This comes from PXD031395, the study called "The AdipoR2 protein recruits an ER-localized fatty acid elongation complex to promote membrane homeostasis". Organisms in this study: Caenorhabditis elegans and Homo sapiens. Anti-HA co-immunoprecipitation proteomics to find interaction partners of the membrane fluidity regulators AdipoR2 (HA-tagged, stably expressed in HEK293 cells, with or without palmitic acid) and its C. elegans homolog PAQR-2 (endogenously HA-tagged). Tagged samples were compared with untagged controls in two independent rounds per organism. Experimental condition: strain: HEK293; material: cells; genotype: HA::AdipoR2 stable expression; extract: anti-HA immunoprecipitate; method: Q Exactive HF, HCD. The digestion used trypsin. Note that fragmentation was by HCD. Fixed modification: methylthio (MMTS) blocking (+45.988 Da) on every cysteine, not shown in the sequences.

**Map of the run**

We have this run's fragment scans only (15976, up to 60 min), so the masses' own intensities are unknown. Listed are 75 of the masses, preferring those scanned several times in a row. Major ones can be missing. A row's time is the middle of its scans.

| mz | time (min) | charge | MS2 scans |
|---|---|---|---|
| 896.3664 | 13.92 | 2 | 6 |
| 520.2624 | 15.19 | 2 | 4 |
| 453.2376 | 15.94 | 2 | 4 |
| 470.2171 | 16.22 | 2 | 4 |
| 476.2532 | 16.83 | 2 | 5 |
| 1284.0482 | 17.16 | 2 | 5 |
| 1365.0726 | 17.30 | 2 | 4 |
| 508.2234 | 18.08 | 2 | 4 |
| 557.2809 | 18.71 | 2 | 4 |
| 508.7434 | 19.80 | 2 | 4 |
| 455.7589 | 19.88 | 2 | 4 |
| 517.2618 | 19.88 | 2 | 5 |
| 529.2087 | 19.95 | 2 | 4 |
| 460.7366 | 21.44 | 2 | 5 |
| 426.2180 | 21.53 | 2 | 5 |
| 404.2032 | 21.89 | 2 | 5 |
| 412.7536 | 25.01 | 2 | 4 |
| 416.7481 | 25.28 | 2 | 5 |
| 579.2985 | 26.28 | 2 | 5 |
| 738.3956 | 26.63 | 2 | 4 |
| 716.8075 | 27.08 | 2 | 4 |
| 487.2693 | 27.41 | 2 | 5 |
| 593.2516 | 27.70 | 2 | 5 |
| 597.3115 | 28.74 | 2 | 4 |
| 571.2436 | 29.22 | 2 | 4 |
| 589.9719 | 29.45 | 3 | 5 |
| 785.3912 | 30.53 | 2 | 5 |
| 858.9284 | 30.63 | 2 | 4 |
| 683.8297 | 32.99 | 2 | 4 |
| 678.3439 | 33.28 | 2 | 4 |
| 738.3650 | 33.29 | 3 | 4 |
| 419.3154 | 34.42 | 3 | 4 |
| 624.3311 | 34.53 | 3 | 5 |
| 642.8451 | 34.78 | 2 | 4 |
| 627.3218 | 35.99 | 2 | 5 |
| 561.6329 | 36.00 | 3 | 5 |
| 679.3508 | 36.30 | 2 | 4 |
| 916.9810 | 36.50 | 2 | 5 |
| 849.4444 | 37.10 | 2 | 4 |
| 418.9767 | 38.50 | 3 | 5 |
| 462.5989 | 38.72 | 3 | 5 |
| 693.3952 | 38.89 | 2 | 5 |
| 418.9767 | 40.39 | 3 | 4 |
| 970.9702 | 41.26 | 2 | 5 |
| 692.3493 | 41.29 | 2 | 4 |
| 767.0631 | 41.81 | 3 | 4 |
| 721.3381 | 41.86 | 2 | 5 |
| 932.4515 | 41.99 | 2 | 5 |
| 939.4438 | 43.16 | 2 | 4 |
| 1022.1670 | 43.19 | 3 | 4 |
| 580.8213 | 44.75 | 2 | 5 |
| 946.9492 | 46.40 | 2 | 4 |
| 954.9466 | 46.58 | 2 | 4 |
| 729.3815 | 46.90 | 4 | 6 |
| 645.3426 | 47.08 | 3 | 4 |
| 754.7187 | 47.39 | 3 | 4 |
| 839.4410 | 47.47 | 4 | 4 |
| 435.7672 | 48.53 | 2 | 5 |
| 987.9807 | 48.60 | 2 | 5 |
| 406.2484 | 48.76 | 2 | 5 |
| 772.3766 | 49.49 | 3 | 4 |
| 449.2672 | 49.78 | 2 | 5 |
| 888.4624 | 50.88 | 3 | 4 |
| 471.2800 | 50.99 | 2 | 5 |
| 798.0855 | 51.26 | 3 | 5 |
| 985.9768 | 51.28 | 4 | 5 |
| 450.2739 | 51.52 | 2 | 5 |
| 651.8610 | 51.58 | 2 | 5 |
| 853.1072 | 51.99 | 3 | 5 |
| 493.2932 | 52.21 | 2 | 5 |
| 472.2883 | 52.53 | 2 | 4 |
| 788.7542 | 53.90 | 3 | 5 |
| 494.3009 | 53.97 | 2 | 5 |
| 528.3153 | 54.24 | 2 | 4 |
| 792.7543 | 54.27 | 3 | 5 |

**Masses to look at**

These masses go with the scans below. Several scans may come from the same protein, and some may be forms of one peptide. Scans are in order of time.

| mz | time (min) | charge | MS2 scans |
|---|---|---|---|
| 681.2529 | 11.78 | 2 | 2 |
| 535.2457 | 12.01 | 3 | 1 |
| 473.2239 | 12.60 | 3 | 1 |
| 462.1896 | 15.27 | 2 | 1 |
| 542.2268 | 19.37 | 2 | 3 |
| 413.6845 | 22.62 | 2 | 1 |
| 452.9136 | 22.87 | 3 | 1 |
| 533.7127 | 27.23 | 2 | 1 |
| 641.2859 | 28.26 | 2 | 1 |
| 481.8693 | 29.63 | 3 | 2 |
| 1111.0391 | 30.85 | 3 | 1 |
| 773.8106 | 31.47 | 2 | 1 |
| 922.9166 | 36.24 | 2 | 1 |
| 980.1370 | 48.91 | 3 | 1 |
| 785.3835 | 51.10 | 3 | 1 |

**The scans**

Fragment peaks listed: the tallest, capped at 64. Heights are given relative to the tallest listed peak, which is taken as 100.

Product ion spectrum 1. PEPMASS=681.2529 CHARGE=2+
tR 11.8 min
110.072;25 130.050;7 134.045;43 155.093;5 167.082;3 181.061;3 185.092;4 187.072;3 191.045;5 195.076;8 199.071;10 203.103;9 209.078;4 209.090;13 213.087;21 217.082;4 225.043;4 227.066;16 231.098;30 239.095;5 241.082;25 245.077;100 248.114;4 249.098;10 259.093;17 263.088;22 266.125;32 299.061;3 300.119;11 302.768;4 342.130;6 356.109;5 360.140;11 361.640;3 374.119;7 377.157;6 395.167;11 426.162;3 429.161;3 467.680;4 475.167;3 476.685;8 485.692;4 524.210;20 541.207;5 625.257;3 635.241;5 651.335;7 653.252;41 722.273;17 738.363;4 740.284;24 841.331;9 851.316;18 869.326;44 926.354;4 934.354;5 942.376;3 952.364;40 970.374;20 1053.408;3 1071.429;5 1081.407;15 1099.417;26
Peak labels: [(245.08, "y2-H2O+"), (869.33, "b7+"), (134.05, "y1+"), (653.25, "b5+"), (952.36, "b8-H2O+"), (266.13, "b2+"), (231.10, "internal ET"), (1099.42, "b9+"), (110.07, "immonium H"), (241.08, "internal EE-H2O"), (740.28, "b6+"), (263.09, "y2+"), (213.09, "internal ET-H2O"), (970.37, "b8+"), (524.21, "b4+"), (851.32, "b7-H2O+"), (259.09, "internal EE"), (722.27, "b6-H2O+"), (1081.41, "b9-H2O+"), (360.14, "internal ETE"), (395.17, "b3+"), (249.10, "b2-NH3+"), (199.07, "internal ES-H2O"), (841.33, "a7+"), (203.10, "internal ET-CO"), (476.69, "b8-H2O++"), (374.12, "y3-H2O+"), (342.13, "internal ETE-H2O"), (377.16, "b3-H2O+"), (1071.43, "a9+"), (541.21, "b9-H2O++"), (635.24, "b5-H2O+"), (248.11, "b2-H2O+"), (485.69, "b8++"), (217.08, "internal ES"), (475.17, "y4-H2O+"), (361.64, "b6-H2O++"), (426.16, "b7-H2O++"), (942.38, "a8+"), (625.26, "a5+")]
Call: HQEEESETEED
Reliability: 0.99
Protein: Filaggrin-2 (FLG2, Q5D862), a common contaminant

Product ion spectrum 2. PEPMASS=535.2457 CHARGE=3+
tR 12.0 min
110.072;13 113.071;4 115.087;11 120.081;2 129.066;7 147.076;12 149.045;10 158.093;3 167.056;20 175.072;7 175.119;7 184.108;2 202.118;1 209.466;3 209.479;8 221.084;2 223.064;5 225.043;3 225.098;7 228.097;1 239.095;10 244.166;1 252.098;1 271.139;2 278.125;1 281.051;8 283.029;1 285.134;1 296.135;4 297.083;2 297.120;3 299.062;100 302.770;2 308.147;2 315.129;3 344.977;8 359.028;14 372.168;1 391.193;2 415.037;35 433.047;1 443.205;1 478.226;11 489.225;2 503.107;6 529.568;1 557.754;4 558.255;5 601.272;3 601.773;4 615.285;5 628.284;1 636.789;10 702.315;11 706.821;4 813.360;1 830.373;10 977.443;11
Peak labels: [(110.07, "immonium H"), (147.08, "a2+"), (478.23, "y4+"), (977.44, "y8+"), (702.32, "y6+"), (830.37, "y7+"), (636.79, "y11++"), (175.12, "y1+"), (175.07, "b2+"), (558.26, "y9++ isotope"), (615.29, "y5+"), (601.77, "y10++ isotope"), (557.75, "y9++"), (296.14, "internal ASH"), (158.09, "y1-NH3+"), (601.27, "y10++"), (489.23, "y8++"), (308.15, "y5++"), (391.19, "y3+"), (120.08, "immonium F"), (443.21, "internal ASHF"), (278.13, "internal ASH-H2O"), (372.17, "internal SHF")]
Call: SSRASHFQSHSSER at M+1
Reliability: 0.90
Protein: Filaggrin-2 (FLG2, Q5D862), a common contaminant

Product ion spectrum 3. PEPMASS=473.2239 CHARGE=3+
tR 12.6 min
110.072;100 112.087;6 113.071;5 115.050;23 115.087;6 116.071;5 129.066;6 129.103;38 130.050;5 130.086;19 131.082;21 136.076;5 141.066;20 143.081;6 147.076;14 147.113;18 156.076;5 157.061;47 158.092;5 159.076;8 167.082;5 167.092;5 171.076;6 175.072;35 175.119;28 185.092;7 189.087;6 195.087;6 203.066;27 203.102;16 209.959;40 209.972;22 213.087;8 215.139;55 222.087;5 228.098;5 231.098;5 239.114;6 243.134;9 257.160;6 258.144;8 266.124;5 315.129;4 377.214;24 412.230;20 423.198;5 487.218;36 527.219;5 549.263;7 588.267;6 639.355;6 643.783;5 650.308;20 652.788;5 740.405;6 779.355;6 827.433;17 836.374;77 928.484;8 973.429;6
Peak labels: [(110.07, "immonium H"), (836.37, "y8+"), (215.14, "a2+"), (487.22, "y9++"), (175.12, "y1+"), (377.21, "y3+"), (131.08, "internal TG-CO"), (650.31, "y6+"), (141.07, "internal TG-H2O"), (203.10, "internal TT"), (243.13, "b2+"), (213.09, "internal ET-H2O"), (159.08, "internal TG"), (549.26, "y5+"), (185.09, "internal TT-H2O"), (195.09, "internal HG"), (588.27, "y11++"), (779.36, "y7+"), (973.43, "y9+"), (112.09, "immonium R-NH3"), (239.11, "internal TH"), (231.10, "internal ET"), (652.79, "y12++"), (158.09, "y1-NH3+"), (643.78, "y12-H2O++"), (167.09, "internal HG-CO")]
Call: LETTHGQ(deam)TGDTTR
Reliability: 0.99
Protein: Filaggrin-2 (FLG2, Q5D862), a common contaminant

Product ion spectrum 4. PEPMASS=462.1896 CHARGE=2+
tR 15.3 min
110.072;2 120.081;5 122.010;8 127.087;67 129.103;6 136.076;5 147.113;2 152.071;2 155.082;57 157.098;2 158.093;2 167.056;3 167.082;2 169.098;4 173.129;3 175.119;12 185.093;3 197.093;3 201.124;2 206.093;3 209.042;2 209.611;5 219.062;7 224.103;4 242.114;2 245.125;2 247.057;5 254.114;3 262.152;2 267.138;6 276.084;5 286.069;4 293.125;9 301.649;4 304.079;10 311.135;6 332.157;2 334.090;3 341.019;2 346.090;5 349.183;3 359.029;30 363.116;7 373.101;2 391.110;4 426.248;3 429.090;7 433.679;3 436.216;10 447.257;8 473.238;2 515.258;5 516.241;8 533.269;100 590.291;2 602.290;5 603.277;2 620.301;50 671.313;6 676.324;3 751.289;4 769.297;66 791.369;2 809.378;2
Peak labels: [(533.27, "y5+"), (127.09, "a2+"), (769.30, "y7+"), (155.08, "b2+"), (620.30, "y6+"), (175.12, "y1+"), (436.22, "y4+"), (304.08, "b3+"), (516.24, "y5-NH3+"), (363.12, "a4+"), (219.06, "internal PC-CO"), (267.14, "y5++"), (602.29, "y6-H2O+"), (515.26, "y5-H2O+"), (276.08, "a3+"), (247.06, "internal PC"), (751.29, "y7-H2O+"), (391.11, "b4+"), (301.65, "y6-H2O++"), (286.07, "b3-H2O+"), (349.18, "y3+"), (433.68, "y8++"), (334.09, "internal PCS"), (185.09, "internal SP"), (158.09, "y1-NH3+"), (167.08, "internal SP-H2O"), (157.10, "internal SP-CO"), (603.28, "y6-NH3+"), (332.16, "y3-NH3+"), (373.10, "b4-H2O+"), (262.15, "y2+"), (245.13, "y2-NH3+")]
Call: GPCSPSSSR
Reliability: 0.99
Protein: Corneodesmosin (CDSN, Q15517), a common contaminant

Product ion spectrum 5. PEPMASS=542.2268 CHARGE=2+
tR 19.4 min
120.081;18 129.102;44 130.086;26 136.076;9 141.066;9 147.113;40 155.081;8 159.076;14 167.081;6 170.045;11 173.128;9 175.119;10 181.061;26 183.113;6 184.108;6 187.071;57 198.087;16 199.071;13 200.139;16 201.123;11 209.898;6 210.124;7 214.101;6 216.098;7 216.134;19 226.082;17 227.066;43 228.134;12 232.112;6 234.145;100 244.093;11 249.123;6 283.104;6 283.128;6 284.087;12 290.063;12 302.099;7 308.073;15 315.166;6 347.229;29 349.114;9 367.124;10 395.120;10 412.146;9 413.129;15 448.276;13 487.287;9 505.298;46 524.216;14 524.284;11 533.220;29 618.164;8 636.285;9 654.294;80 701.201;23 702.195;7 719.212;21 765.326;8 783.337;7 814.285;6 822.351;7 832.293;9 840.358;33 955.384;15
Peak labels: [(234.15, "y2+"), (654.29, "y6+"), (187.07, "internal GE"), (505.30, "y5+"), (129.10, "y1-H2O+"), (227.07, "b2-NH3+"), (147.11, "y1+"), (840.36, "y8+"), (347.23, "y3+"), (533.22, "precursor-H2O++"), (130.09, "y1-NH3+"), (719.21, "b7-H2O+"), (216.13, "y2-H2O+"), (226.08, "b2-H2O+"), (308.07, "internal CGT"), (413.13, "b4-NH3+"), (955.38, "y9+"), (159.08, "internal GT"), (448.28, "y4+"), (290.06, "internal CGT-H2O"), (284.09, "b3-NH3+"), (244.09, "b2+"), (201.12, "internal LS"), (141.07, "internal GT-H2O"), (173.13, "internal LS-CO"), (412.15, "b4-H2O+"), (832.29, "b8-H2O+"), (487.29, "y5-H2O+"), (636.29, "y6-H2O+"), (765.33, "y7-H2O+"), (618.16, "b6-H2O+"), (216.10, "a2+"), (783.34, "y7+"), (302.10, "internal DGE"), (822.35, "y8-H2O+"), (183.11, "internal LS-H2O"), (283.10, "b3-H2O+")]
Call: QDGECGTLSK
Reliability: 0.99
Protein: Filaggrin-2 (FLG2, Q5D862), a common contaminant

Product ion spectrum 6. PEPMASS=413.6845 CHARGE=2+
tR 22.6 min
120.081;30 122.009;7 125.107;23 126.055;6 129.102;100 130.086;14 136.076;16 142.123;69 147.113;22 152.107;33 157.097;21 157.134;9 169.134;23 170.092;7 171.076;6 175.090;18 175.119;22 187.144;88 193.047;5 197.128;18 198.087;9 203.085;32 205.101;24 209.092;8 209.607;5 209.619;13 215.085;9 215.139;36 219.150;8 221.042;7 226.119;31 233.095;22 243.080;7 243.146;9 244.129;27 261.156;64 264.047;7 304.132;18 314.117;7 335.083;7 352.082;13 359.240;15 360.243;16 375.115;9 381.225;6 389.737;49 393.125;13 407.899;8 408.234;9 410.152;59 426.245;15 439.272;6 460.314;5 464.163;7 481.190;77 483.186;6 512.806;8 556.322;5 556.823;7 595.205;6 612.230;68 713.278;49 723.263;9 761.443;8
Peak labels: [(129.10, "y1-H2O+"), (187.14, "a2+"), (481.19, "y4+"), (612.23, "y5+"), (261.16, "y2+"), (410.15, "y3+"), (713.28, "y6+"), (215.14, "b2+"), (203.09, "internal MA"), (244.13, "y2-NH3+"), (205.10, "internal TM-CO"), (233.10, "internal TM"), (147.11, "y1+"), (175.09, "internal MA-CO"), (304.13, "internal TMA"), (197.13, "b2-H2O+"), (130.09, "y1-NH3+"), (393.13, "y3-NH3+"), (352.08, "internal MAC"), (215.09, "internal TM-H2O"), (243.15, "y2-H2O+"), (221.04, "internal AC"), (335.08, "internal ACN"), (464.16, "y4-NH3+"), (264.05, "internal CN"), (595.21, "y5-NH3+"), (193.05, "internal AC-CO")]
Call: LTMACNK
Reliability: 0.99
Protein: Filaggrin-2 (FLG2, Q5D862), a common contaminant

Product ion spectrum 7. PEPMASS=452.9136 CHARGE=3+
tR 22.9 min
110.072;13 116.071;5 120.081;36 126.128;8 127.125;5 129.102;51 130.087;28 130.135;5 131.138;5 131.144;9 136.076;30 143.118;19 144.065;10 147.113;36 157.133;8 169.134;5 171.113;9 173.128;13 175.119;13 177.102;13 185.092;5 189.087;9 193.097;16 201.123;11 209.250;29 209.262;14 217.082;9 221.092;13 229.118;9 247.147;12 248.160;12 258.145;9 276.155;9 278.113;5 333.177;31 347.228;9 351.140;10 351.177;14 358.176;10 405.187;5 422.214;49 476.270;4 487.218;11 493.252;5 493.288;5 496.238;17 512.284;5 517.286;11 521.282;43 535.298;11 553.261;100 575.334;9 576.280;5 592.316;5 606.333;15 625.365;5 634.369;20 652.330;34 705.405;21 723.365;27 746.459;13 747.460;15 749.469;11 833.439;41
Peak labels: [(553.26, "y5+"), (129.10, "y1-H2O+"), (422.21, "b4+"), (521.28, "b5+"), (147.11, "y1+"), (652.33, "y6+"), (333.18, "y3+"), (136.08, "immonium Y"), (130.09, "y1-NH3+"), (723.37, "y7+"), (705.41, "b7+"), (634.37, "b6+"), (143.12, "internal AV-CO"), (496.24, "y4+"), (193.10, "internal GY-CO"), (351.18, "b3+"), (110.07, "immonium H"), (221.09, "internal GY"), (276.16, "y2+"), (171.11, "internal AV"), (258.15, "y2-H2O+"), (278.11, "internal GYG"), (405.19, "b4-NH3+"), (493.29, "a5+")]
Call: VNHAVLAVGYGEK
Reliability: 0.99
Protein: Pro-cathepsin H (CTSH, P09668)

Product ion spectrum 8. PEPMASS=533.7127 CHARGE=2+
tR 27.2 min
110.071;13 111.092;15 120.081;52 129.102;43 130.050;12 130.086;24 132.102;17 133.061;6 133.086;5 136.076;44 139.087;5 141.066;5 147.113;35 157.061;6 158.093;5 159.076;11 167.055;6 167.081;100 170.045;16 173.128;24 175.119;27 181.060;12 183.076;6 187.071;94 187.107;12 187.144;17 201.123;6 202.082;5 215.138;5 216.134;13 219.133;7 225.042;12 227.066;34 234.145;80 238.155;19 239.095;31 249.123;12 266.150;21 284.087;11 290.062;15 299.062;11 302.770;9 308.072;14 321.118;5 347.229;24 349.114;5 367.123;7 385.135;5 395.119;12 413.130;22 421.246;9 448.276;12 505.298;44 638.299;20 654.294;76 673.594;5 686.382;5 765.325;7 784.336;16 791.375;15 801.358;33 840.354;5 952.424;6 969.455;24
Against scan 5, the neutral mass is about 17.03 Da lighter. The peaks in common include scan 5's y1+, y2+, y3+, y4+, y5+, y6+ and y8+. Moved by the same mass: scan 5's b2+ to 227.07.
Peak labels: [(234.15, "y2+"), (654.29, "y6+"), (505.30, "y5+"), (129.10, "y1-H2O+"), (147.11, "y1+"), (227.07, "b2+"), (130.09, "y1-NH3+"), (347.23, "y3+"), (413.13, "b4+"), (290.06, "internal CGT-H2O"), (308.07, "internal CGT"), (216.13, "y2-H2O+"), (395.12, "b4-H2O+"), (448.28, "y4+"), (284.09, "b3+"), (765.33, "y7-H2O+"), (840.35, "y8+"), (385.14, "a4+")]
Call: (pyro)-QDGECGTLSK
Reliability: 0.99
Protein: Filaggrin-2 (FLG2, Q5D862), a common contaminant

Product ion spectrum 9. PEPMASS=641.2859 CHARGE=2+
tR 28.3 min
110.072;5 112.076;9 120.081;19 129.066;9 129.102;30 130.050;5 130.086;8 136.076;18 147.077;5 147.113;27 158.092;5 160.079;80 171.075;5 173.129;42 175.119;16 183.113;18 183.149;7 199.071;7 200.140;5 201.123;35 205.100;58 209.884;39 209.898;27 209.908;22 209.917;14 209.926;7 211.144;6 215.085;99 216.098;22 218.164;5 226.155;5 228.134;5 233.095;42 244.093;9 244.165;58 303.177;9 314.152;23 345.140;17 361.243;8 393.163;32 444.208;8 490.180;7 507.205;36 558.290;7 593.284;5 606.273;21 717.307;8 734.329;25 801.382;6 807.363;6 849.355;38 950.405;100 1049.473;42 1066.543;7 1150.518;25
Peak labels: [(950.41, "y8+"), (215.09, "b2-H2O+"), (205.10, "a2+"), (244.17, "y2+"), (233.10, "b2+"), (173.13, "internal TV-CO"), (1049.47, "y9+"), (849.36, "y7+"), (507.21, "y4+"), (201.12, "internal TV"), (393.16, "y3+"), (129.10, "y1-H2O+"), (147.11, "y1+"), (734.33, "y6+"), (1150.52, "y10+"), (314.15, "b3-H2O+"), (216.10, "internal DQ-CO"), (606.27, "y5+"), (183.11, "internal TV-H2O"), (345.14, "internal TDQ"), (244.09, "internal DQ"), (444.21, "internal VTDQ"), (717.31, "y6-NH3+"), (130.09, "y1-NH3+"), (490.18, "y4-NH3+"), (200.14, "internal QV-CO"), (226.16, "y2-H2O+"), (228.13, "internal QV")]
Call: MTVTDQVNCPK
Reliability: 0.99
Protein: Apolipoprotein D (APOD, P05090)

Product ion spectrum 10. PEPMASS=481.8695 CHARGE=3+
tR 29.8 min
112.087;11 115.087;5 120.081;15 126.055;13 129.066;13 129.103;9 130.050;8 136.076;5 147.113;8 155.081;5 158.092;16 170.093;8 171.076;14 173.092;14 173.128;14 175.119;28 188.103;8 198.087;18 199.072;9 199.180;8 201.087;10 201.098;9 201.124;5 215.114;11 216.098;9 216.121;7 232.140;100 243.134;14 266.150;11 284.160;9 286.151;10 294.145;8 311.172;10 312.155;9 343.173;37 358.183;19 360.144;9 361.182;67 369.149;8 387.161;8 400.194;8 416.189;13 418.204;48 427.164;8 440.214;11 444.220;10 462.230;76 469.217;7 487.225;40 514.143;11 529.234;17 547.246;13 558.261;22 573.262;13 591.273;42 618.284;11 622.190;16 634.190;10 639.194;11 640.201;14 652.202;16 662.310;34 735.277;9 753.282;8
Peak labels: none
Call: no peptide assigned

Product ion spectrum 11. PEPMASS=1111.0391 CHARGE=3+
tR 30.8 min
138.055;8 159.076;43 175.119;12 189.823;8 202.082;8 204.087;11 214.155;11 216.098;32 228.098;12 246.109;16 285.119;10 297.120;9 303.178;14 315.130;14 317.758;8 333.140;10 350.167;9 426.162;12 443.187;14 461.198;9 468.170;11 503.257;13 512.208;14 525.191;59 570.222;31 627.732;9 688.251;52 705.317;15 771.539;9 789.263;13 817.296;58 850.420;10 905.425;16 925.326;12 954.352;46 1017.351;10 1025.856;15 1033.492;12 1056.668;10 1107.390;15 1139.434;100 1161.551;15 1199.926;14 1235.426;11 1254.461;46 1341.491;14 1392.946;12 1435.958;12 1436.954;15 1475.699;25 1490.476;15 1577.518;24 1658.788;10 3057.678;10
Peak labels: [(1139.43, "y10+"), (525.19, "y5+"), (817.30, "y7+"), (688.25, "y6+"), (1254.46, "y11+"), (954.35, "y8+"), (159.08, "b2+"), (216.10, "internal SQ"), (570.22, "y10++"), (1577.52, "y14+"), (246.11, "b3+"), (1025.86, "y20++"), (1107.39, "y21++"), (1490.48, "y13+"), (315.13, "b4-H2O+"), (443.19, "b5-H2O+"), (1341.49, "y12+"), (1199.93, "y23++"), (789.26, "y14++"), (228.10, "b3-H2O+"), (175.12, "y1+"), (1435.96, "y27++"), (925.33, "y17++"), (468.17, "y4+"), (333.14, "b4+"), (1017.35, "y20-NH3++"), (627.73, "y11++"), (461.20, "b5+"), (202.08, "internal GSG")]
Call: TGSSQSSCCGQYGSGGSQSCSN(deam)GQHEYGSCGR
Reliability: 0.99
Protein: Filaggrin-2 (FLG2, Q5D862), a common contaminant

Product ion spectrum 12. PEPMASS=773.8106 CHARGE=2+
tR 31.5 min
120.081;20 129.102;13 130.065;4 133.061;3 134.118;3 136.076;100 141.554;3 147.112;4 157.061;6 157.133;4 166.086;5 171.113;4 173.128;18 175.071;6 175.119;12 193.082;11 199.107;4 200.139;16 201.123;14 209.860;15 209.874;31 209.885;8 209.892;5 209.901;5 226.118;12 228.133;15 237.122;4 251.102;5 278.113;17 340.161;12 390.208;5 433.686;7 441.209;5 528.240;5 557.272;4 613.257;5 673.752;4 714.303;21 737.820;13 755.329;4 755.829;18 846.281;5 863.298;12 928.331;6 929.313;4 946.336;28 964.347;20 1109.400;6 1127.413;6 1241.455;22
Peak labels: [(136.08, "immonium Y"), (946.34, "b9-H2O+"), (1241.46, "b11+"), (714.30, "b7+"), (964.35, "b9+"), (173.13, "internal LS-CO"), (278.11, "internal YN"), (200.14, "internal NL-CO"), (228.13, "internal NL"), (201.12, "internal LS"), (226.12, "internal PQ"), (340.16, "internal PQN"), (863.30, "b8+"), (193.08, "y2+"), (175.07, "y2-H2O+"), (1127.41, "b10+"), (1109.40, "b10-H2O+"), (613.26, "internal PQNSAD"), (441.21, "b4+"), (528.24, "b5+"), (846.28, "b8-NH3+"), (171.11, "a2+"), (199.11, "b2+")]
Call: TPQNSADCTYNLSS
Reliability: 0.99

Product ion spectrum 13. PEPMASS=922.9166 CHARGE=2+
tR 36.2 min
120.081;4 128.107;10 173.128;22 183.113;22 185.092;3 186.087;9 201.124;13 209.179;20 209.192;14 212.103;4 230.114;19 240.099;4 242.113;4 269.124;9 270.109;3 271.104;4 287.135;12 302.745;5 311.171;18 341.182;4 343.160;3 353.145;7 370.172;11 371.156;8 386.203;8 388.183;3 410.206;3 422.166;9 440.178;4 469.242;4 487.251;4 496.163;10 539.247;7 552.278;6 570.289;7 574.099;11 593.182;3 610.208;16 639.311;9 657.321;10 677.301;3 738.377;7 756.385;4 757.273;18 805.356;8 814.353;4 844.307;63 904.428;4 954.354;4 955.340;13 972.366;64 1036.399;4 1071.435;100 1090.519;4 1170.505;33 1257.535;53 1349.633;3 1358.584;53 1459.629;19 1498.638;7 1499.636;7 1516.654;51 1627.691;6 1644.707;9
Peak labels: [(1071.44, "y9+"), (972.37, "y8+"), (844.31, "y7+"), (1257.54, "y11+"), (1358.58, "y12+"), (1516.65, "y14+"), (1170.51, "y10+"), (183.11, "b2-H2O+"), (173.13, "a2+"), (1459.63, "y13+"), (230.11, "internal TQ"), (311.17, "b3-H2O+"), (757.27, "y6+"), (610.21, "y5+"), (201.12, "b2+"), (955.34, "y8-NH3+"), (287.14, "internal TQG"), (657.32, "b7-H2O+"), (496.16, "y4+"), (186.09, "internal QG"), (269.12, "internal TQG-H2O"), (1644.71, "y15+"), (386.20, "b4+"), (1499.64, "y14-NH3+"), (1498.64, "y14-H2O+"), (570.29, "b6-H2O+"), (1627.69, "y15-NH3+"), (469.24, "b5-H2O+"), (756.39, "b8-H2O+"), (212.10, "internal TQ-H2O"), (814.35, "y15-NH3++"), (120.08, "immonium F"), (954.35, "y8-H2O+"), (487.25, "b5+"), (388.18, "internal TQGT"), (593.18, "y5-NH3+")]
Call: VTQGTTSVVQSFNRGDC
Reliability: 0.99

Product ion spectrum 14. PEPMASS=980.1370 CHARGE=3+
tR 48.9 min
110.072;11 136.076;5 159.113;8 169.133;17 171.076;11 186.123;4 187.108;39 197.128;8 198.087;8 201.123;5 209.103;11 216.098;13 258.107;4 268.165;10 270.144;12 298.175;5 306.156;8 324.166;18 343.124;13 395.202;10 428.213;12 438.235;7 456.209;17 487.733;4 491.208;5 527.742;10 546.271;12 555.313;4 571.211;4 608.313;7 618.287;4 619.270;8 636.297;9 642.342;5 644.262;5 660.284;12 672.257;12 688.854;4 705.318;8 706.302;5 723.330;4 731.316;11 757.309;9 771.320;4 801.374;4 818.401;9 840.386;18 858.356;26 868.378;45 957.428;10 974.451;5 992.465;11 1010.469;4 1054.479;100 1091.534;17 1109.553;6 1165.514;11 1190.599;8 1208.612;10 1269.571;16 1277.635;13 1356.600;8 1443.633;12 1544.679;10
Peak labels: [(1054.48, "y10+"), (187.11, "y2+"), (858.36, "y8+"), (324.17, "y3+"), (456.21, "b5-NH3+"), (169.13, "internal PV-CO"), (1091.53, "b11-H2O+"), (1269.57, "y12+"), (1277.64, "b13-H2O+"), (216.10, "b2+"), (343.12, "b4-NH3+"), (660.28, "internal PVTCNV"), (1443.63, "y14+"), (992.47, "b10-H2O+"), (1165.51, "y11-NH3+"), (110.07, "immonium H"), (209.10, "internal AH"), (527.74, "y10++"), (395.20, "y4+"), (1208.61, "b12+"), (1544.68, "y15+"), (957.43, "y9+"), (757.31, "y7+"), (636.30, "b6+"), (818.40, "b8-H2O+"), (1190.60, "b12-H2O+"), (619.27, "b6-NH3+"), (198.09, "b2-H2O+"), (197.13, "internal PV"), (705.32, "b7-H2O+"), (1356.60, "y13+"), (306.16, "y3-H2O+"), (608.31, "y6+"), (1109.55, "b11+"), (298.18, "internal PVT"), (136.08, "immonium Y"), (201.12, "internal SL"), (706.30, "b7-NH3+"), (974.45, "precursor-NH3+++"), (723.33, "b7+"), (1010.47, "b10+"), (618.29, "b6-H2O+")]
Call: QSSGLYSLSSVVSVTSSSQPVTCNVAHPA
Reliability: 0.99

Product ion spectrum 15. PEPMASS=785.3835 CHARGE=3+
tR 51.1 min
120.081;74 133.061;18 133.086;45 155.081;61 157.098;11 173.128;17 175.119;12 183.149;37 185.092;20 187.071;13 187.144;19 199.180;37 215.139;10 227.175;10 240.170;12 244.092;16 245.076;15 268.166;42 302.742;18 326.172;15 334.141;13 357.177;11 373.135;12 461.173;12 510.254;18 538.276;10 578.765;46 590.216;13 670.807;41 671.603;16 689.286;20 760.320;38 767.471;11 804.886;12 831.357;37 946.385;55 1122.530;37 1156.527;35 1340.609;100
Peak labels: [(1340.61, "y12+"), (120.08, "immonium F"), (155.08, "internal PG"), (946.39, "y8+"), (578.77, "y10++"), (268.17, "internal PGI"), (670.81, "y12++"), (760.32, "y6+"), (831.36, "y7+"), (199.18, "a2+"), (1156.53, "y10+"), (689.29, "y5+"), (185.09, "internal PS"), (510.25, "internal PSPLD"), (244.09, "internal QD"), (245.08, "internal DE"), (326.17, "internal PLD"), (590.22, "y4+"), (187.07, "internal DA"), (175.12, "y1+"), (461.17, "y3+"), (373.14, "internal QDE"), (357.18, "internal LQD"), (157.10, "internal PS-CO"), (227.18, "b2+")]
Call: LLQDEFPGIPSPLDAAVECHR at M+1
Reliability: 0.99
Protein: Hemopexin (HPX, P02790)

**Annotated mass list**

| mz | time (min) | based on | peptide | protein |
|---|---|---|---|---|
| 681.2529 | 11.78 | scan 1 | HQEEESETEED | FLG2, a contaminant |
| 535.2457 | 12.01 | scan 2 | SSRASHFQSHSSER at M+1 | FLG2, a contaminant |
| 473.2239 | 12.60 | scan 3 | LETTHGQ(deam)TGDTTR | FLG2, a contaminant |
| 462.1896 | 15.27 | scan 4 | GPCSPSSSR | CDSN, a contaminant |
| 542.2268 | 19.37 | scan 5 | QDGECGTLSK | FLG2, a contaminant |
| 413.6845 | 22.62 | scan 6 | LTMACNK | FLG2, a contaminant |
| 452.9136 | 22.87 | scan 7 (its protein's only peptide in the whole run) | VNHAVLAVGYGEK | CTSH (rests on one peptide) |
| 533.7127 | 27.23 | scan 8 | (pyro)-QDGECGTLSK | FLG2, a contaminant |
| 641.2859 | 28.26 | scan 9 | MTVTDQVNCPK | APOD |
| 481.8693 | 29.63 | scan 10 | unlabelled | - |
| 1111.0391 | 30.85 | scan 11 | TGSSQSSCCGQYGSGGSQSCSN(deam)GQHEYGSCGR | FLG2, a contaminant |
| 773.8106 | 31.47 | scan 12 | TPQNSADCTYNLSS | - |
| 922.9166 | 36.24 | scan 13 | VTQGTTSVVQSFNRGDC | - |
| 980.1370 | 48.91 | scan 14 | QSSGLYSLSSVVSVTSSSQPVTCNVAHPA | - |
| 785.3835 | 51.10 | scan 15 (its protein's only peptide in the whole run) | LLQDEFPGIPSPLDAAVECHR at M+1 | HPX (rests on one peptide) |

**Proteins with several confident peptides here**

- Scans 1, 2, 3, 5, 6, 8 and 11: 6 peptides of Filaggrin-2 (FLG2, Q5D862), a common contaminant. These scans cover residues 21-30, 81-87, 108-118, 372-403, 2294-2306 and 2322-2335 of its 2391 residues.